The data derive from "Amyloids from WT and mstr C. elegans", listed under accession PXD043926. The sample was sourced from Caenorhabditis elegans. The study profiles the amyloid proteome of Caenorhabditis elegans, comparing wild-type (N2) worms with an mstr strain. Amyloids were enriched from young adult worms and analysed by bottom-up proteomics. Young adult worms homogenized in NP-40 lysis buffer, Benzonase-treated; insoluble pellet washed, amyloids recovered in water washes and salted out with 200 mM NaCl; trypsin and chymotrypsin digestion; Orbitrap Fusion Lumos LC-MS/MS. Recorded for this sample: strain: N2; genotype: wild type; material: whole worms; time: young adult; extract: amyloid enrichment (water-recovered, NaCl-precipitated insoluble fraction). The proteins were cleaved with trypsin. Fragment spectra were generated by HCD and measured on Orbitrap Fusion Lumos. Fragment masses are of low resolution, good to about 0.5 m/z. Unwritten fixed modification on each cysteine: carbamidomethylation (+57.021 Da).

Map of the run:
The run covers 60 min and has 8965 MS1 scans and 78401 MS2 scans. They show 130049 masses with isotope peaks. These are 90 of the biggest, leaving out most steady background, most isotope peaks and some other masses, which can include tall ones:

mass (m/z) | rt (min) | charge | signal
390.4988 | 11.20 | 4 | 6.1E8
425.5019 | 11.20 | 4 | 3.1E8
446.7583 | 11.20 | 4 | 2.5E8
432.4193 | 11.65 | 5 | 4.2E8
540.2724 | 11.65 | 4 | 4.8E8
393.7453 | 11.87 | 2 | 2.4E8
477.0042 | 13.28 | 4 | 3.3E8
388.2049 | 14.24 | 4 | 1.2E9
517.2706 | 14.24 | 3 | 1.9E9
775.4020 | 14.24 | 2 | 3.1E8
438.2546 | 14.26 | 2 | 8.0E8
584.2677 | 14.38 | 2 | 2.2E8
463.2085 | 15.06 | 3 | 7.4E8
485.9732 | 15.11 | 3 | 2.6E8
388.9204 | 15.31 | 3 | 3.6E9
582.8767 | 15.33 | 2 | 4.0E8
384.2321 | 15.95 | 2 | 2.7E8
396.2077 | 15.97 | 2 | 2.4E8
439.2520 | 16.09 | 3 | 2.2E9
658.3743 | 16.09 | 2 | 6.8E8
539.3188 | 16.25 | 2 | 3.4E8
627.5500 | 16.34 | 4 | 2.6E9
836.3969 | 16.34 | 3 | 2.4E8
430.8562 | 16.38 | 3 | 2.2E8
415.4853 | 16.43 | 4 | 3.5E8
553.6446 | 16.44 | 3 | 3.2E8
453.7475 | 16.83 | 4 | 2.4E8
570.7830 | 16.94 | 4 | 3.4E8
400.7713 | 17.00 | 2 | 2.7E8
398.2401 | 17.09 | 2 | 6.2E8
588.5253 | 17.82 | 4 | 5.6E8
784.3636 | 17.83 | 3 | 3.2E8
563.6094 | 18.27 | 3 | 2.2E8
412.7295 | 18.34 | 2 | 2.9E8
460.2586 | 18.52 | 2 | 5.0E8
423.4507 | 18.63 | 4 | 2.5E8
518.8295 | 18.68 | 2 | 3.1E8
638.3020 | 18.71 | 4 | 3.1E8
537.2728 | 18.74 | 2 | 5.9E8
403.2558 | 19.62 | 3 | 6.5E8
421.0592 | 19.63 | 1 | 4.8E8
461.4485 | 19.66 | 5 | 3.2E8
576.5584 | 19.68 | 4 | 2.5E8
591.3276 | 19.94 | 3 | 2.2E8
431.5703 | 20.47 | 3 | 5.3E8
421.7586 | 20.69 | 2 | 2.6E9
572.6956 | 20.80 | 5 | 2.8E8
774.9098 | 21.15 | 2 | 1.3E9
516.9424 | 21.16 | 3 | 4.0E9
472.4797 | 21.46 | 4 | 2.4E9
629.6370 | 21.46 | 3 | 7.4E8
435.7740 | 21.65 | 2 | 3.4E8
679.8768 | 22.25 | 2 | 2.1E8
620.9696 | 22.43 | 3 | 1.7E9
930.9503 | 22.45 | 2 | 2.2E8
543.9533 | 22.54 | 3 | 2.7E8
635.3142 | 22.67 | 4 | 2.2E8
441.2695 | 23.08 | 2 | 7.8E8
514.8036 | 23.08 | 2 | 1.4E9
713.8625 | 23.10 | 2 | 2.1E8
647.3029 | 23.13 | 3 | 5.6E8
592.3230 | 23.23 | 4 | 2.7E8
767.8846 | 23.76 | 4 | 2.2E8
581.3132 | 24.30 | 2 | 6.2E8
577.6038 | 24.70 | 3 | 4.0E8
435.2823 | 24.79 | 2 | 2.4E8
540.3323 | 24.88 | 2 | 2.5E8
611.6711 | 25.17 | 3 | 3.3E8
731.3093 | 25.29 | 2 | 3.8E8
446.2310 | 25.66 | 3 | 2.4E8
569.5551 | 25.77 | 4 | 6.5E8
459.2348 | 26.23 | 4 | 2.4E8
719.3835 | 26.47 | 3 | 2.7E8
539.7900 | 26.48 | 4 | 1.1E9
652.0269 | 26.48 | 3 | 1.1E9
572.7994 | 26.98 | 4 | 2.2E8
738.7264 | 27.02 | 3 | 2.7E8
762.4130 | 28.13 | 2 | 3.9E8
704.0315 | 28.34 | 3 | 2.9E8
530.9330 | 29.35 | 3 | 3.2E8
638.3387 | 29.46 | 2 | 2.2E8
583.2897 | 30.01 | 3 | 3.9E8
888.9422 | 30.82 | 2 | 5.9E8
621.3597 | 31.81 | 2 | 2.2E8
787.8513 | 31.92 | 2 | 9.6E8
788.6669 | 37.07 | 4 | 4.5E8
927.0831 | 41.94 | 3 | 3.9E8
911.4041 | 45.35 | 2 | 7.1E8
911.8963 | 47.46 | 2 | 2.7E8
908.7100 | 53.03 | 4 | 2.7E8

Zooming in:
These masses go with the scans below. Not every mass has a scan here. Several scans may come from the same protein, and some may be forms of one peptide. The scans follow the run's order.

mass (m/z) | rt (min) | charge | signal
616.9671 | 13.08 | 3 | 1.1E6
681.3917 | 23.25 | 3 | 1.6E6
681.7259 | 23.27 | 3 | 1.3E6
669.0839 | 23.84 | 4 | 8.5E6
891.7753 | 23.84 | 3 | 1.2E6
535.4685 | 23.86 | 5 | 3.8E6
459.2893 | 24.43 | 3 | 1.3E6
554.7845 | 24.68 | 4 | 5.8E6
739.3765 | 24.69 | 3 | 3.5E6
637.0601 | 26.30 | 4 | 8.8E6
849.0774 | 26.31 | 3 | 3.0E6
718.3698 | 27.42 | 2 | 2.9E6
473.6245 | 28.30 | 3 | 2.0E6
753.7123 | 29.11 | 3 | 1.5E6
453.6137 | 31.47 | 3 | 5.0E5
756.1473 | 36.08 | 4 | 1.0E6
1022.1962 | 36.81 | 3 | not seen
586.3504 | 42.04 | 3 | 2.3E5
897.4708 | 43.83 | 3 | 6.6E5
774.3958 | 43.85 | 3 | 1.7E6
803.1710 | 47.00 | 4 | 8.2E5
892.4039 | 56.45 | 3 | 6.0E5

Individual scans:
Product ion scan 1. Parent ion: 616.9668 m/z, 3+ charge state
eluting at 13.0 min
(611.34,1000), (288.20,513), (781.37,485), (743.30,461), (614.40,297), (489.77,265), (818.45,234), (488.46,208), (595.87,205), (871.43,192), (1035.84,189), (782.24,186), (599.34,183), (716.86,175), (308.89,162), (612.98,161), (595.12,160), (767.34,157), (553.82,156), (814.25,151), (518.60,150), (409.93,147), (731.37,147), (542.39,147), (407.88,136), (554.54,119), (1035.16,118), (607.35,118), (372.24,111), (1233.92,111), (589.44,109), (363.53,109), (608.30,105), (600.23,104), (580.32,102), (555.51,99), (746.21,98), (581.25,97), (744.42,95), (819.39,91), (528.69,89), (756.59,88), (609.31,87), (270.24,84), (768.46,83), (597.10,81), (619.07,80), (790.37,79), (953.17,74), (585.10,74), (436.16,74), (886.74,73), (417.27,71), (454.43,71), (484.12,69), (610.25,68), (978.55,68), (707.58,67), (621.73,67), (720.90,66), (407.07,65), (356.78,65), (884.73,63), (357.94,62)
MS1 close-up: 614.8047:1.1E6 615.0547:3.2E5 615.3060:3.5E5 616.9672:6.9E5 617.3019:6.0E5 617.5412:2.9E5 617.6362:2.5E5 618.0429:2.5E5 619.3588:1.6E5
Identified fragments: 270.24 is b2, 288.20 is y2, 308.89 is y5(2+), 372.24 is b6(2+), 407.88 is b7(2+), 409.93 is y7(2+), 417.27 is y3, 436.16 is b8(2+), 488.46 is y4, 489.77 is y8(2+), 518.60 is y9(2+), 553.82 is y10(2+), 599.34 is y5-NH3, 611.34 is precursor-H2O(3+), 614.40 is b5, 716.86 is b13(2+) or y13-H2O(2+), 731.37 is y6, 743.30 is b6, 744.42 is b6 M+1, 781.37 is b14(2+), 790.37 is y14(2+), 814.25 is b7, 818.45 is y7, 819.39 is y7 M+1, 871.43 is b8, 978.55 is y8
Likeliest peptide: RIETNEAGCSDKAEIR
ID confidence: 0.99
Not ruled out: none

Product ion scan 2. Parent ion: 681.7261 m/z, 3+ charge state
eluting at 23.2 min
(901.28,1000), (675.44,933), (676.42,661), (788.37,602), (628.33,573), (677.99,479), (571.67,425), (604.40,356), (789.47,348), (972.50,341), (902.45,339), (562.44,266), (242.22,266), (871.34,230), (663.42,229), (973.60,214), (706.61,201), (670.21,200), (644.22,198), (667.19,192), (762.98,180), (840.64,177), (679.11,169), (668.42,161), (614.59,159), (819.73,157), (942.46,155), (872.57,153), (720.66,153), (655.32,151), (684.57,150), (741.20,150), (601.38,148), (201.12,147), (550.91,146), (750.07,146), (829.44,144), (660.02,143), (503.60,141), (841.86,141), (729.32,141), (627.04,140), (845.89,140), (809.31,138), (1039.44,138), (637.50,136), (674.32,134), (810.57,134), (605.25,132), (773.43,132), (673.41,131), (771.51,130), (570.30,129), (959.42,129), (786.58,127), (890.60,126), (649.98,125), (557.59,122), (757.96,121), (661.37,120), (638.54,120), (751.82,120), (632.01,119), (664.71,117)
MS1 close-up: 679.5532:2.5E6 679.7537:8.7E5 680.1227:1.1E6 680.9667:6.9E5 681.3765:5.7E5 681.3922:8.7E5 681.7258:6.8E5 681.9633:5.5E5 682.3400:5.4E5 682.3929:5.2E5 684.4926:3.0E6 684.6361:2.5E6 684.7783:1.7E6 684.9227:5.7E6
Identified fragments: 242.22 is b2, 550.91 is y10(2+), 571.67 is b11(2+), 604.40 is y5, 605.25 is y5 M+1, 628.33 is b12(2+), 684.57 is b13(2+), 757.96 is y14(2+), 788.37 is y7, 789.47 is y7 M+1, 871.34 is b8, 901.28 is y8 or y17(2+), 942.46 is b9, 972.50 is y9, 973.60 is y9 M+1
Likeliest peptide: LQGTKVEDAKALIATSQLR with an M+1 precursor
ID confidence: 0.99
Not ruled out: none

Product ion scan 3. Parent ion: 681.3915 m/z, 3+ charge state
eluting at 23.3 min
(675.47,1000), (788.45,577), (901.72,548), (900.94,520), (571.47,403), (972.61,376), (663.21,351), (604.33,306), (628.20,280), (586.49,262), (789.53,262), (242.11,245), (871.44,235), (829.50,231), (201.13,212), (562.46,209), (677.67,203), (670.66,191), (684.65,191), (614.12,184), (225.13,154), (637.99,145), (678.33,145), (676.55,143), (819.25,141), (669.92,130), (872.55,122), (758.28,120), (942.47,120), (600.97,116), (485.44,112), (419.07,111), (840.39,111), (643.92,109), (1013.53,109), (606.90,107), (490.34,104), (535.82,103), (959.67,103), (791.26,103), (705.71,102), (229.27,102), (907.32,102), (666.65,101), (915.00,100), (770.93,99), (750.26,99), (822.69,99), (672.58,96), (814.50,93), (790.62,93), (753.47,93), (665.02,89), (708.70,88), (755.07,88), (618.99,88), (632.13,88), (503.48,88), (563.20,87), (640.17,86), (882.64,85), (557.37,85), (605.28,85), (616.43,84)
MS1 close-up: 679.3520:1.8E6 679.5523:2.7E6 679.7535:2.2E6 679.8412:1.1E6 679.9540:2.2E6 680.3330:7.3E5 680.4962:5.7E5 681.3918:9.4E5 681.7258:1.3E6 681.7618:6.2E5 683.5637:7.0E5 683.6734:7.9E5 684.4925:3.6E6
Identified fragments: 225.13 is b2-NH3, 242.11 is b2, 535.82 is b10(2+), 562.46 is b11-H2O(2+), 571.47 is b11(2+), 586.49 is y11(2+), 604.33 is y5, 605.28 is y5 M+1, 618.99 is b12-H2O(2+), 643.92 is y12(2+) or y18(3+), 684.65 is b13(2+), 770.93 is b15(2+), 788.45 is y7, 789.53 is y7 M+1, 871.44 is b8, 900.94 is y17(2+), 942.47 is b9, 972.61 is y9
Likeliest peptide: LQGTKVEDAKALIATSQLR
ID confidence: 0.99
Not ruled out: none

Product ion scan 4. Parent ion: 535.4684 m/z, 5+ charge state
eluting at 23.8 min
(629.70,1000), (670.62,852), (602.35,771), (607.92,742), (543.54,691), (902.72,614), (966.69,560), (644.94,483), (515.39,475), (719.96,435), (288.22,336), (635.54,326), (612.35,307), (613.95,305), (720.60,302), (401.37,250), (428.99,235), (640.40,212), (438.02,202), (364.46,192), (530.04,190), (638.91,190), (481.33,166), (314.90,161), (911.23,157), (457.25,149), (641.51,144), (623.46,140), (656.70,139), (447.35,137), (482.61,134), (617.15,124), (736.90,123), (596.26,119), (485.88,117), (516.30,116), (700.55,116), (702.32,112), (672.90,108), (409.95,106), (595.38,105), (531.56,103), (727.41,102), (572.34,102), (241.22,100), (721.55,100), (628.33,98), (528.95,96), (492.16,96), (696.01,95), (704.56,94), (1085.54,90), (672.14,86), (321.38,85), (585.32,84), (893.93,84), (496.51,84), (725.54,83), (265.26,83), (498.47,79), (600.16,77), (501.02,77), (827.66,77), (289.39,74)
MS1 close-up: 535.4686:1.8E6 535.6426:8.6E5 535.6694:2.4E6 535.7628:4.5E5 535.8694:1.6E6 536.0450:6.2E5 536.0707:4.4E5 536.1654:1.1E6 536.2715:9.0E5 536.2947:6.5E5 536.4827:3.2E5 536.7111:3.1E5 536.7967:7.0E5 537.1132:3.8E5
Identified fragments: 241.22 is b4(2+), 288.22 is y2, 314.90 is b5(2+), 364.46 is b6(2+), 401.37 is y3, 428.99 is b7(2+), 481.33 is b4, 485.88 is b9(2+), 498.47 is y4-NH3, 515.39 is y4, 516.30 is y4 M+1, 543.54 is b10(2+), 602.35 is b16(3+), 607.92 is b11-H2O(2+), 617.15 is b11(2+), 628.33 is b5, 644.94 is b17(3+), 702.32 is b13(2+), 720.60 is b19(3+), 725.54 is y6-NH3, 727.41 is b6, 902.72 is b16(2+), 966.69 is b17(2+), 1085.54 is b10
Likeliest peptide: KTNHFVEGGDFGNREDQINNLLR
ID confidence: 0.99
Not ruled out: none

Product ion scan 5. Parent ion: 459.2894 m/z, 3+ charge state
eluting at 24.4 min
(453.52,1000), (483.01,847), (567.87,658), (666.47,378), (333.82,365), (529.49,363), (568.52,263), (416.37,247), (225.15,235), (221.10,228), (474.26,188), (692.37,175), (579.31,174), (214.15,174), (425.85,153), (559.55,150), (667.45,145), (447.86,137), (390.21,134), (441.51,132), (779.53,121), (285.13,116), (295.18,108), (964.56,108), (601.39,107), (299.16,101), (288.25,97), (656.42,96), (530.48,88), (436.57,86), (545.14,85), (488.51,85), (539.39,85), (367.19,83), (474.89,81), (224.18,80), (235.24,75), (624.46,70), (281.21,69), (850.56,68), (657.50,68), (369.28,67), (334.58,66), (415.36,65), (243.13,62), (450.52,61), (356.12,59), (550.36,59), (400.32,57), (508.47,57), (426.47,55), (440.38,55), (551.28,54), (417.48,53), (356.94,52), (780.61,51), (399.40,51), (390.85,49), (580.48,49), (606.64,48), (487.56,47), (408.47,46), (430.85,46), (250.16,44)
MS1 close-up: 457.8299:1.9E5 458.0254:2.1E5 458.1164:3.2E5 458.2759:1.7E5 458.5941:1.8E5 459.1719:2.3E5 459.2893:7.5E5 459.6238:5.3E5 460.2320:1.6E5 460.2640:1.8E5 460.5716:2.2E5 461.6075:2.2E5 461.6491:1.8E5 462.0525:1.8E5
Identified fragments: 214.15 is a2, 224.18 is b2-H2O, 225.15 is b2-NH3, 281.21 is b3-H2O, 288.25 is y2, 299.16 is b3, 333.82 is y5(2+), 390.21 is y6(2+), 415.36 is b8-H2O(2+), 416.37 is y3, 417.48 is y3 M+1, 425.85 is y7(2+), 453.52 is precursor-H2O(3+), 483.01 is y8(2+), 529.49 is y4, 530.48 is y4 M+1, 539.39 is y9(2+), 545.14 is b10(2+), 567.87 is y10(2+), 579.31 is b6-H2O, 580.48 is b6-H2O M+1, 601.39 is b11(2+), 624.46 is y11(2+), 666.47 is y5, 667.45 is y5 M+1, 779.53 is y6, 780.61 is y6 M+1, 850.56 is y7, 964.56 is y8
Likeliest peptide: QLGINALHIKLR
ID confidence: 0.99
Not ruled out: none

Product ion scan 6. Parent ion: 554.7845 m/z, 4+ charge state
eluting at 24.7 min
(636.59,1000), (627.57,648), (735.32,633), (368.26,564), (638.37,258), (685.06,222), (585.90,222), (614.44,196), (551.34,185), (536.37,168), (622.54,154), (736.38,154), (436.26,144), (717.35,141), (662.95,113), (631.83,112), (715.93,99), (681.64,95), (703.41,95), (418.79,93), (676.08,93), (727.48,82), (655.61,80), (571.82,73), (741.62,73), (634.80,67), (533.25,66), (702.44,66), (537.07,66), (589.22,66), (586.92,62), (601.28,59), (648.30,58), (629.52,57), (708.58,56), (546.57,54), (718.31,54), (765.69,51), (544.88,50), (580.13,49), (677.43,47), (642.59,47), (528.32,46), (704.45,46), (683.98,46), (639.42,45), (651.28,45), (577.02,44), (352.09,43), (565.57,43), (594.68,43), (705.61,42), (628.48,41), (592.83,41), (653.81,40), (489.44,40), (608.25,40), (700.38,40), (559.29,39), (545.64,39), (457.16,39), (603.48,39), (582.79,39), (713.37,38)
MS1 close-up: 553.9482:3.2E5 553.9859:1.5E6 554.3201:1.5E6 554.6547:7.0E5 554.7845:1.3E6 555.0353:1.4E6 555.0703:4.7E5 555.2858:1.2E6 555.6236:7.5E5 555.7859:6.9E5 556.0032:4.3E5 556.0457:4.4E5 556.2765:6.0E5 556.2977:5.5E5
Identified fragments: 368.26 is y6(2+), 436.26 is y3, 536.37 is b10(2+), 551.34 is y4, 585.90 is b11(2+), 627.57 is b12-H2O(2+), 636.59 is b12(2+), 638.37 is y5, 639.42 is y5 M+1, 681.64 is b19(3+), 685.06 is b13(2+), 715.93 is y19(3+), 717.35 is y6-H2O, 735.32 is y6, 736.38 is y6 M+1
Likeliest peptide: AGMKIGRIEDVTPIPSDCTR
ID confidence: 0.99
Not ruled out: none

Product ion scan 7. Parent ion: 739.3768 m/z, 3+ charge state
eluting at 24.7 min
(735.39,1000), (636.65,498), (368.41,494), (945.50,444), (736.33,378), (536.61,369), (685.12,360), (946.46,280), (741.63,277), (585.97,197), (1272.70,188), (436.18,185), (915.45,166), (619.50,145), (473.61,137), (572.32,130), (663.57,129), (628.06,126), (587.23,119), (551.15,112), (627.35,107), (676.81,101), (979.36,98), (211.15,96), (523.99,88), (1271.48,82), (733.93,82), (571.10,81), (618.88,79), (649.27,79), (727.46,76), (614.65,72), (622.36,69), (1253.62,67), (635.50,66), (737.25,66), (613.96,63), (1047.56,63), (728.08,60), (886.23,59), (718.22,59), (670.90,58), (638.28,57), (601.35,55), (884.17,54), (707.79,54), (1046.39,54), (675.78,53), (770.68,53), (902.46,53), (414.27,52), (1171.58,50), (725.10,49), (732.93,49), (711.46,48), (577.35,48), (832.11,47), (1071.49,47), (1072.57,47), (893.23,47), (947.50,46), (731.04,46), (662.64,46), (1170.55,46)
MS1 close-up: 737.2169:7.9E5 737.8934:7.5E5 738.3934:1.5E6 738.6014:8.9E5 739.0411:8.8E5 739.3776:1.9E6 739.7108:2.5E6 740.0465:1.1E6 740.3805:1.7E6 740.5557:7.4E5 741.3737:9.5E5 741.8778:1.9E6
The same neutral mass as scan 6, at another charge and at about the same time. The peaks in common include that scan's b11(2+), b12(2+), b13(2+), y3, y4, y5, y6 and y6(2+).
Identified fragments: 368.41 is y6(2+), 414.27 is b8(2+), 436.18 is y3, 473.61 is y8(2+), 523.99 is y9(2+), 536.61 is b10(2+), 551.15 is y4, 585.97 is b11(2+), 627.35 is b12-H2O(2+), 636.65 is b12(2+), 638.28 is y5, 685.12 is b13(2+), 718.22 is y6-NH3, 735.39 is y6, 736.33 is y6 M+1, 741.63 is b14(2+), 915.45 is y16(2+), 945.50 is y8, 946.46 is y8 M+1, 979.36 is y17(2+), 1046.39 is y9, 1071.49 is b10, 1170.55 is b11, 1271.48 is b12
Likeliest peptide: AGMKIGRIEDVTPIPSDCTR
ID confidence: 0.99
Not ruled out: none

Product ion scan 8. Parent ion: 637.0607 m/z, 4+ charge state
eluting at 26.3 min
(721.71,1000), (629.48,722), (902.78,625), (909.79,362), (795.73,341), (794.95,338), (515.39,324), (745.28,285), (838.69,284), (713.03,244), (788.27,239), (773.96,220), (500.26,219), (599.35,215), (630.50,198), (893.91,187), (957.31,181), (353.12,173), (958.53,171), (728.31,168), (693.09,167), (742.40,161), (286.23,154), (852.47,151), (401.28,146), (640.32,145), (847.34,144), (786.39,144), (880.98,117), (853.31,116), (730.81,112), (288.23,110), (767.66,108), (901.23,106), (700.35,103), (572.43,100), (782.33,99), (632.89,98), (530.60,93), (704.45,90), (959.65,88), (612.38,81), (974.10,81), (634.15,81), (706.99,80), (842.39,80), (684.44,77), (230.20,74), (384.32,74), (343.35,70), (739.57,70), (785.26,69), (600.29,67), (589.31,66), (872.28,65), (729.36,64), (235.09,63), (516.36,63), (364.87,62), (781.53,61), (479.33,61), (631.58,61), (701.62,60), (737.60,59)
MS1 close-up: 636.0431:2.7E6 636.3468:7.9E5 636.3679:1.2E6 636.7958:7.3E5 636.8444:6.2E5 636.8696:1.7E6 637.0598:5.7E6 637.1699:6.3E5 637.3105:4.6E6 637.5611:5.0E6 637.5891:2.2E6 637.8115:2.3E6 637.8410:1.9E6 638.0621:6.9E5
Compared with scan 4, this peptide measures about 128.09 Da lighter. Shared peaks include that scan's y2, y3 and y4. Shifted by that mass, divided by the ion's charge: scan 4's b4 to 353.12 (b3 here), b5 to 500.26 (b4 here), b6 to 599.35 (b5 here), b7(2+) to 364.87 (b6(2+) here), b10 to 957.31 (b9 here).
Identified fragments: 288.23 is y2, 353.12 is b3, 364.87 is b6(2+), 401.28 is y3, 479.33 is b9(2+), 500.26 is b4, 515.39 is y4, 516.36 is y4 M+1, 530.60 is y13(3+), 572.43 is b11-H2O(2+), 599.35 is b5, 600.29 is b5 M+1, 612.38 is y5-NH3, 629.48 is y5, 630.50 is y5 M+1, 632.89 is precursor-H2O(4+), 693.09 is y11(2+), 700.35 is a6, 721.71 is y12(2+), 728.31 is b6, 729.36 is b6 M+1, 742.40 is y6, 785.26 is b7, 794.95 is y13(2+), 838.69 is b15(2+), 842.39 is b8, 852.47 is y14(2+) or y7-H2O, 880.98 is y15(2+), 902.78 is b16(2+), 909.79 is y16(2+), 957.31 is b9, 974.10 is y17(2+)
Likeliest peptide: TNHFVEGGDFGNREDQINNLLR
ID confidence: 0.99
Not ruled out: none

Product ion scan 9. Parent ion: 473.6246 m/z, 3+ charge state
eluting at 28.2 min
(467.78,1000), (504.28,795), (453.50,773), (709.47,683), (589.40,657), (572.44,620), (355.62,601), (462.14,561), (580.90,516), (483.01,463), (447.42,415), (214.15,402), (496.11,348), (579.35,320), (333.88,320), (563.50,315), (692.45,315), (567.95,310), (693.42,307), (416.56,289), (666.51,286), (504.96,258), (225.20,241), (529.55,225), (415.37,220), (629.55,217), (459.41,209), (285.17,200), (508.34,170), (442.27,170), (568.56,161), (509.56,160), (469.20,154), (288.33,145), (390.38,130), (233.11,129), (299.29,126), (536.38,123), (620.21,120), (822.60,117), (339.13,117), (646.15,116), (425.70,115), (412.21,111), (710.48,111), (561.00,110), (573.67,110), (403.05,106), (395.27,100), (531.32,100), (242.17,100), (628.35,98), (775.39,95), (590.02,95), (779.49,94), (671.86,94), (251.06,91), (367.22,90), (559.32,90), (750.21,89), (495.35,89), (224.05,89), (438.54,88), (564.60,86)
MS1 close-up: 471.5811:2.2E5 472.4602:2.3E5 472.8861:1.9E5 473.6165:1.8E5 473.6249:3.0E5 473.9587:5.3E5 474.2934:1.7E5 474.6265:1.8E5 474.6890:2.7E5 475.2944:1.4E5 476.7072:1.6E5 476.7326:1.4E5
Compared with scan 5, this peptide measures about 43.01 Da heavier. Recurring here: that scan's y2. Shifted by that mass, divided by the ion's charge: scan 5's y3 to 459.41, y4 to 572.44, y5 to 709.47, y6 to 822.60, y7(2+) to 447.42.
Identified fragments: 214.15 is a2, 224.05 is b2-H2O, 242.17 is b2, 288.33 is y2, 299.29 is b6(2+) or b3, 355.62 is b7(2+), 395.27 is b4-NH3, 412.21 is b4, 442.27 is y3-NH3, 447.42 is y7(2+), 459.41 is y3, 467.78 is precursor-H2O(3+), 504.28 is y8(2+), 508.34 is b5-H2O, 561.00 is y9(2+), 572.44 is y4, 589.40 is y10(2+), 646.15 is y11(2+), 709.47 is y5, 822.60 is y6
Likeliest peptide: QLGINALHIK(carb)LR
ID confidence: 0.90
Not ruled out: none

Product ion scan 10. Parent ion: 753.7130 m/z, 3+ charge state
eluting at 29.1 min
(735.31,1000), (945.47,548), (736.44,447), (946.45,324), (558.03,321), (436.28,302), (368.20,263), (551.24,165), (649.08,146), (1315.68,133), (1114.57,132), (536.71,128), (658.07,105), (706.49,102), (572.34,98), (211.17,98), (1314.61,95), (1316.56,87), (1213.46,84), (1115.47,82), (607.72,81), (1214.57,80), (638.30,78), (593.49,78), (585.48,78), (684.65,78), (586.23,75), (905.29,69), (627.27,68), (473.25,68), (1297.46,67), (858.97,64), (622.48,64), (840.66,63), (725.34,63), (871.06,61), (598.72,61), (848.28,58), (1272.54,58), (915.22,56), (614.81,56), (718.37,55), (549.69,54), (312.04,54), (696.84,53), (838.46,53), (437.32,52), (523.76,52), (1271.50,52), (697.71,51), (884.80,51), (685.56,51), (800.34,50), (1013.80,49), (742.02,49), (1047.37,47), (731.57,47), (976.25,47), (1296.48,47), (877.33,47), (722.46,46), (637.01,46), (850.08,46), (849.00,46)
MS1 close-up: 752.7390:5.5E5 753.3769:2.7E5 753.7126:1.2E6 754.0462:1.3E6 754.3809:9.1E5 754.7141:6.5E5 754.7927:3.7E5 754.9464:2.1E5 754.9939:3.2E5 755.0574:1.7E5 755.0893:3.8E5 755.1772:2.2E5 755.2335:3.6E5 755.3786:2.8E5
Identified fragments: 368.20 is y6(2+), 436.28 is y3, 437.32 is y3 M+1, 473.25 is y8(2+), 523.76 is y9(2+), 551.24 is y4, 558.03 is b10(2+), 607.72 is b11(2+), 638.30 is y5, 649.08 is b12-H2O(2+), 658.07 is b12(2+), 706.49 is b13(2+), 718.37 is y6-NH3, 735.31 is y6, 736.44 is y6 M+1, 848.28 is y7, 915.22 is y16(2+), 945.47 is y8, 946.45 is y8 M+1, 1114.57 is b10, 1115.47 is b10 M+1, 1314.61 is b12
Likeliest peptide: AGMK(carb)IGRIEDVTPIPSDCTR
ID confidence: 0.40
Not ruled out: something else, 0.60

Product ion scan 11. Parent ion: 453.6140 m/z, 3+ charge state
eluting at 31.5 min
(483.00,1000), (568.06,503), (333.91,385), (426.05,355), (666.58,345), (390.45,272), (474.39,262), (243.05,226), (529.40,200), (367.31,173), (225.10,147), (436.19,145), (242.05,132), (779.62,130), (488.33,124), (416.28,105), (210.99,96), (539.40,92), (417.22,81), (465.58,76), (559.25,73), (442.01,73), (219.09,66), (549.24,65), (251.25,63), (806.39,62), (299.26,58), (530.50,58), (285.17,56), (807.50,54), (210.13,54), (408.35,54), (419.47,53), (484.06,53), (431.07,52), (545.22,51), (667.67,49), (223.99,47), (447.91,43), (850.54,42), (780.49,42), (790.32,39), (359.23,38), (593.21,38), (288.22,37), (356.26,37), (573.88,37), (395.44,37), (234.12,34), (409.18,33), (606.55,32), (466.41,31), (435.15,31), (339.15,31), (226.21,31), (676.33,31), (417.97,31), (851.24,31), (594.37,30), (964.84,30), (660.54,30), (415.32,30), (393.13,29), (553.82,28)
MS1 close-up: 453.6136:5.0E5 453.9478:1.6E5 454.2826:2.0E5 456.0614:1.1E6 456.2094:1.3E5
Relative to scan 5, this peptide measures about 17.03 Da lighter. The peaks in common include that scan's y5(2+), y6, y6(2+), y7, y7(2+), y8(2+), y9(2+) and y10(2+).
Identified fragments: 225.10 is b2, 288.22 is y2, 333.91 is y5(2+), 367.31 is a4, 390.45 is y6(2+), 416.28 is y3, 426.05 is y7(2+), 483.00 is y8(2+), 529.40 is y4, 530.50 is y4 M+1, 539.40 is y9(2+), 568.06 is y10(2+), 666.58 is y5, 667.67 is y5 M+1, 779.62 is y6, 780.49 is y6 M+1, 850.54 is y7
Likeliest peptide: (pyro)-QLGINALHIKLR
ID confidence: 0.99
Not ruled out: none

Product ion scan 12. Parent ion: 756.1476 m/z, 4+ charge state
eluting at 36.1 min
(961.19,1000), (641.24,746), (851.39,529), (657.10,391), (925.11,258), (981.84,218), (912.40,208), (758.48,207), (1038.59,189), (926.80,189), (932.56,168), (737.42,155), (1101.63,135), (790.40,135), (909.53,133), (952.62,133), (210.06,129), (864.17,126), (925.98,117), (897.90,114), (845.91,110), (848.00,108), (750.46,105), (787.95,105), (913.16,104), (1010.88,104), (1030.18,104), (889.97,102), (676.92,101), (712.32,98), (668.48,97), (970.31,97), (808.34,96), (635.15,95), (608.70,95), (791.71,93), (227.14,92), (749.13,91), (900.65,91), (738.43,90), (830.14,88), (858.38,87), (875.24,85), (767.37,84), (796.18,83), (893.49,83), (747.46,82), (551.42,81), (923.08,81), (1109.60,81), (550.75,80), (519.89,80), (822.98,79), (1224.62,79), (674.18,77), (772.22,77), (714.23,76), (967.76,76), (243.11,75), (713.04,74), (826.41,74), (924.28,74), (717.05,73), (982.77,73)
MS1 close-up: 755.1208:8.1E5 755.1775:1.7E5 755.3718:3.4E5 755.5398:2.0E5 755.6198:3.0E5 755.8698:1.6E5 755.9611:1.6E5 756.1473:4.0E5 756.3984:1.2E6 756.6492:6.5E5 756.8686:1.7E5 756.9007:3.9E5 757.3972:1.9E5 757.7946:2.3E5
Identified fragments: 227.14 is b2, 519.89 is y9(2+), 551.42 is b9(2+), 641.24 is y18(3+), 674.18 is y19(3+), 676.92 is y12(2+), 712.32 is y13(2+), 717.05 is y20(3+), 737.42 is y6, 738.43 is y6 M+1, 750.46 is b13(2+), 790.40 is y15(2+) or y7-H2O, 808.34 is y7, 826.41 is b15-H2O(2+), 864.17 is y16(2+), 889.97 is y24(3+), 909.53 is y8, 912.40 is y17(2+), 961.19 is y18(2+), 970.31 is y26(3+), 1010.88 is y19(2+), 1038.59 is y9, 1101.63 is b9, 1109.60 is y10, 1224.62 is y11
Likeliest peptide: ILQNYEIKVPPFGVAQDAETAFSEAKR
ID confidence: 0.99
Not ruled out: none

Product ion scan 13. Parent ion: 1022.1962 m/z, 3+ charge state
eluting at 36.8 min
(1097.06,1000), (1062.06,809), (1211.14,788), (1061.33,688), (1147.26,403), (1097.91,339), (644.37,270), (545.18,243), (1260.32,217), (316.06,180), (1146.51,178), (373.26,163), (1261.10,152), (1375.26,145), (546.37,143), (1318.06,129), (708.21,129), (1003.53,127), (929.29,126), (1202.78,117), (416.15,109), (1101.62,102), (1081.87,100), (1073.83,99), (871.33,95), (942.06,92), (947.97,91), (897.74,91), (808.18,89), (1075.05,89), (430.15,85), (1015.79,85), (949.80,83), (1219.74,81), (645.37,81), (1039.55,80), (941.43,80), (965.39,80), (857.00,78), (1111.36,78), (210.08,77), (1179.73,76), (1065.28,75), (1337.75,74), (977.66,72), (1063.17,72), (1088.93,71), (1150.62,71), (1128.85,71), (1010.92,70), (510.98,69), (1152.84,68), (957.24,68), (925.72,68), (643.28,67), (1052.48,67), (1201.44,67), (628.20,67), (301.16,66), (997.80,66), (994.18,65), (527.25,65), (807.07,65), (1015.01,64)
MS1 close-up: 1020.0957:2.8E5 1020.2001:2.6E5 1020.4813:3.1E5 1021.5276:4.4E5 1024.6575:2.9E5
Identified fragments: nothing assigned
Likeliest peptide: no reliable match

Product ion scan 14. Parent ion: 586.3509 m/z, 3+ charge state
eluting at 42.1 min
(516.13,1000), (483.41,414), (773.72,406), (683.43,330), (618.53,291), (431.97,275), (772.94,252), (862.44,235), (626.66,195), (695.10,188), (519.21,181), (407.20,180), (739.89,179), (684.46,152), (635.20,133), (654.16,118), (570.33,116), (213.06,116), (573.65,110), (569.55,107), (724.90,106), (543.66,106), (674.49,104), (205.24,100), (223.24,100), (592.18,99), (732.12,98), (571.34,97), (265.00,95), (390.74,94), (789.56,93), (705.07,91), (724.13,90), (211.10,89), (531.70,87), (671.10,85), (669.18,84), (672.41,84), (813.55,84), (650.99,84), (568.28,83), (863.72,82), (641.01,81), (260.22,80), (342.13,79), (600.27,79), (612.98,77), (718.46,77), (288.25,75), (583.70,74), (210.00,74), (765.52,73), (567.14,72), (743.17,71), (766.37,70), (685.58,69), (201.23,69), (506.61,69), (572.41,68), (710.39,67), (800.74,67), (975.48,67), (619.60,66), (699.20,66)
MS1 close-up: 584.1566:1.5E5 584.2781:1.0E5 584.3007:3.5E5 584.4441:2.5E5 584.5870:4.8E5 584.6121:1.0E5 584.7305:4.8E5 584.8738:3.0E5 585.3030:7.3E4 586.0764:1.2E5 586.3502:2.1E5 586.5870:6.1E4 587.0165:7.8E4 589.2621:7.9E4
Identified fragments: 213.06 is b2, 260.22 is y4(2+), 407.20 is b4, 431.97 is y7(2+), 483.41 is y12(3+), 516.13 is y13(3+), 519.21 is y4, 600.27 is y5-H2O, 724.90 is y12(2+), 765.52 is y6, 772.94 is y13(2+), 813.55 is y14-H2O(2+), 862.44 is y7, 975.48 is y8
Likeliest peptide: IVPPVIYLPFVSEKR
ID confidence: 0.99
Not ruled out: none

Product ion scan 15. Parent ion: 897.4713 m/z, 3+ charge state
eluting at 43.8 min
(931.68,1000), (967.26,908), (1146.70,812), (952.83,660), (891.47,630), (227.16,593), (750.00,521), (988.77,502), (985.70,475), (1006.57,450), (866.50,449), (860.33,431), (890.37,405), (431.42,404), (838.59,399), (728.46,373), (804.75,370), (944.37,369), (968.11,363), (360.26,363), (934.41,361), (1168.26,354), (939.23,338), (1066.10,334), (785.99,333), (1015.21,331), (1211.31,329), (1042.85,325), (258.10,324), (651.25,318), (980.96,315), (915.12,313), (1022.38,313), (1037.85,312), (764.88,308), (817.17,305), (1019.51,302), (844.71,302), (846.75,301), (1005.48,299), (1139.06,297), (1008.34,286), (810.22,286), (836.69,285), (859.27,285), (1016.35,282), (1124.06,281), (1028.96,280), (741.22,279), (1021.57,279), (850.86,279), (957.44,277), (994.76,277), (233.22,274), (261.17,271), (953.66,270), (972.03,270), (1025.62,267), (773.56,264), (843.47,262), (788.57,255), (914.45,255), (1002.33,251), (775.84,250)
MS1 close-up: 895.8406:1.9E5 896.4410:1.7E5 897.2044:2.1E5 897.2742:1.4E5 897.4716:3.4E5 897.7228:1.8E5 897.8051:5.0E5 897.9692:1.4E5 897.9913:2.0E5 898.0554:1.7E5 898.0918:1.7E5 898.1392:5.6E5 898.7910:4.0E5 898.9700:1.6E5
Identified fragments: 227.16 is b2, 651.25 is y5, 750.00 is y12(2+), 788.57 is y6, 860.33 is y14(2+), 891.47 is precursor-H2O(3+), 952.83 is y15(2+), 988.77 is y16(2+), 1002.33 is y8, 1037.85 is y17(2+), 1168.26 is y19(2+)
Likeliest peptide: IIEPYVAWGYPNNK(carb)TIHDLLYK
ID confidence: 0.30
Not ruled out: something else, 0.70

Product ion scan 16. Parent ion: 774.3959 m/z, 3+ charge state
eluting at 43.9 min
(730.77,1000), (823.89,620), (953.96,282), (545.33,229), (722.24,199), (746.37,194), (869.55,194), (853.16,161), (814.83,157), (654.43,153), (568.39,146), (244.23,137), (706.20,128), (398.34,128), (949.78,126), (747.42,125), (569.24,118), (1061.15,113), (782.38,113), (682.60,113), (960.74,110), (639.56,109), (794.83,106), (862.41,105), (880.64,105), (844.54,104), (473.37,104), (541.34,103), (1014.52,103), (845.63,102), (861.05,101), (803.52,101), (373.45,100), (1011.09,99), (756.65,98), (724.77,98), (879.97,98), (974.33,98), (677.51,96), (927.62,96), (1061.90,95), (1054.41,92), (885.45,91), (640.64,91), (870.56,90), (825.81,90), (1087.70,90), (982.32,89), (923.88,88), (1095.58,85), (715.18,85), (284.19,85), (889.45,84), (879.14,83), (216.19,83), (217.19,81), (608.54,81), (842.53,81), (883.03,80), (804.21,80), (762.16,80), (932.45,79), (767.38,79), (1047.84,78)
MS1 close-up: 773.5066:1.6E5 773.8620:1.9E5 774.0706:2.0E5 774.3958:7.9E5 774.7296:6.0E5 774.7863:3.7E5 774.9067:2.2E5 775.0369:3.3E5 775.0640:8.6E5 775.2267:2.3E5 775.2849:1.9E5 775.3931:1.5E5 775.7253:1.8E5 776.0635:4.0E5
Identified fragments: 284.19 is b3-H2O, 545.33 is b5-H2O, 608.54 is y11(2+), 730.77 is y13(2+), 746.37 is y7, 823.89 is y14(2+), 862.41 is b7, 879.97 is y15(2+), 974.33 is y9, 1061.15 is y18(2+), 1087.70 is y10 or y19-H2O(2+)
Likeliest peptide: EATNFLWPFKLNNPTGGWTK
ID confidence: 0.99
Not ruled out: none

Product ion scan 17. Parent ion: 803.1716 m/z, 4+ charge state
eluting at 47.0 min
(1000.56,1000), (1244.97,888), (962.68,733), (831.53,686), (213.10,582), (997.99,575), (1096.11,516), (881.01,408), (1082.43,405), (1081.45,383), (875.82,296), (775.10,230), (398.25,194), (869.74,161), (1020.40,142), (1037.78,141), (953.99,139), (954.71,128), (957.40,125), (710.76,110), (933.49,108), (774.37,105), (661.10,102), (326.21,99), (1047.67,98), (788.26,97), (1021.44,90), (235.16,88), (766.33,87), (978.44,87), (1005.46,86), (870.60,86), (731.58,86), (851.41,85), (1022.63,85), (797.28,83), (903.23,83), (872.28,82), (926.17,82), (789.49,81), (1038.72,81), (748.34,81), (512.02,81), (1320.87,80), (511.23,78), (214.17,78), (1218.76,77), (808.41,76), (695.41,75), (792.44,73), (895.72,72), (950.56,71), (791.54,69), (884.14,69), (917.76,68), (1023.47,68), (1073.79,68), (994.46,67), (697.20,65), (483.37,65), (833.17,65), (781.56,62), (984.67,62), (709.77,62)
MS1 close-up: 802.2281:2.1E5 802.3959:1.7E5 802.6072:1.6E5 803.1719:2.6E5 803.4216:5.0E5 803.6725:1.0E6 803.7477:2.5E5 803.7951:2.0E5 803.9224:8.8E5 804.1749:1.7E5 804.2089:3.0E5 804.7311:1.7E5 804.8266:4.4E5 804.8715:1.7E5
Identified fragments: 213.10 is b2, 326.21 is b3, 695.41 is a6, 709.77 is y12(2+), 766.33 is b14-H2O(2+), 774.37 is y13(2+), 792.44 is a7, 808.41 is y6-H2O, 950.56 is b26(3+), 953.99 is y16(2+), 1020.40 is b9, 1021.44 is b9 M+1, 1081.45 is y9
Likeliest peptide: VLLPYHPTVPVSFVLEVTHPTGGCFTWR
ID confidence: 0.95
Not ruled out: none

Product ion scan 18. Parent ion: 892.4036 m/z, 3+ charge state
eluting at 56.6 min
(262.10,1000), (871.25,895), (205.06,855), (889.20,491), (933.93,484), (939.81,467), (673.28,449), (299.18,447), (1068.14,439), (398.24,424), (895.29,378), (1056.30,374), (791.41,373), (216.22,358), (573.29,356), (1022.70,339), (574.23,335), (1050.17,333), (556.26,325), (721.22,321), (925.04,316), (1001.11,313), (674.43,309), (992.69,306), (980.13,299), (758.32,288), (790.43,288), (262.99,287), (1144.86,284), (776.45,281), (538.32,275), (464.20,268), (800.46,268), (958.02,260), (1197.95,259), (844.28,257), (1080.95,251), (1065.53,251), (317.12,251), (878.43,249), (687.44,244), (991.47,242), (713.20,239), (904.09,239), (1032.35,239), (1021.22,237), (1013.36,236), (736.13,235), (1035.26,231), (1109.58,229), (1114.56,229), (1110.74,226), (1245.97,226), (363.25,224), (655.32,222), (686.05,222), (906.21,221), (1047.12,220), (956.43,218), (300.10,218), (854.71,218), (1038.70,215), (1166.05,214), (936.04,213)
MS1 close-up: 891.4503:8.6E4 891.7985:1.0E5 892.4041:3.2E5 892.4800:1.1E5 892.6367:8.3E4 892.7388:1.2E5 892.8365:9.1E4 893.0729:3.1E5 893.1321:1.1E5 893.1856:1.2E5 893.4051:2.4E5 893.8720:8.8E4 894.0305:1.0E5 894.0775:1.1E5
Identified fragments: nothing assigned
Likeliest peptide: no reliable match

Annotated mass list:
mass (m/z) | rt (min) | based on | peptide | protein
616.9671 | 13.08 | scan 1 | RIETNEAGCSDKAEIR | npp-12
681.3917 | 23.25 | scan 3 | LQGTKVEDAKALIATSQLR | suca-1
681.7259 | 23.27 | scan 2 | LQGTKVEDAKALIATSQLR with an M+1 precursor | suca-1
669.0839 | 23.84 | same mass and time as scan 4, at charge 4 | KTNHFVEGGDFGNREDQINNLLR | rpl-7
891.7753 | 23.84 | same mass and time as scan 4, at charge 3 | KTNHFVEGGDFGNREDQINNLLR | rpl-7
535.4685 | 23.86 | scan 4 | KTNHFVEGGDFGNREDQINNLLR | rpl-7
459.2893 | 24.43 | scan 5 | QLGINALHIKLR | rps-14
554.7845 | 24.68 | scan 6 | AGMKIGRIEDVTPIPSDCTR | rps-14
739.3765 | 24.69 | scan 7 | AGMKIGRIEDVTPIPSDCTR | rps-14
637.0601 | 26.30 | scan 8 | TNHFVEGGDFGNREDQINNLLR | rpl-7
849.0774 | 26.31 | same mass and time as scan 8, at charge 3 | TNHFVEGGDFGNREDQINNLLR | rpl-7
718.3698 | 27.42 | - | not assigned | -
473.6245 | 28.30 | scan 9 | QLGINALHIK(carb)LR | rps-14
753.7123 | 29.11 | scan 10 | AGMK(carb)IGRIEDVTPIPSDCTR (only a guess) | rps-14, if the peptide is right
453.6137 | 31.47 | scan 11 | (pyro)-QLGINALHIKLR | rps-14
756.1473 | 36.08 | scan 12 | ILQNYEIKVPPFGVAQDAETAFSEAKR | suca-1
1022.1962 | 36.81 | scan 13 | not assigned | -
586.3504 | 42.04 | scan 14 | IVPPVIYLPFVSEKR | npp-12
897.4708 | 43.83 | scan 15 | IIEPYVAWGYPNNK(carb)TIHDLLYK (only a guess) | rpl-7, if the peptide is right
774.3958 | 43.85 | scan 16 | EATNFLWPFKLNNPTGGWTK | rpl-7
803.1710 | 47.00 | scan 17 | VLLPYHPTVPVSFVLEVTHPTGGCFTWR | npp-12
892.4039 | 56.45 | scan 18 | not assigned | -

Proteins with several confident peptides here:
- Scans 1, 14 and 17: 3 peptides of BIG2 domain-containing protein (npp-12, P91495). These scans cover residues 26-53, 64-79 and 442-456 of its 1847 residues.
- Scans 2, 3 and 12: 2 peptides of Succinate--CoA ligase [ADP-forming] subunit beta, mitochondrial (suca-1, P53588). These scans cover residues 34-60 and 380-398 of its 435 residues.
- Scans 4, 8 and 16: 3 peptides of Large ribosomal subunit protein uL30 (rpl-7, O01802). These scans cover residues 199-241 of its 244 residues. Scan 15 may belong here too.
- Scans 5, 6, 7, 9 and 11: 2 peptides of Small ribosomal subunit protein uS11 (rps-14, P48150). These scans cover residues 88-99 and 123-142 of its 152 residues. Scan 10 may belong here too.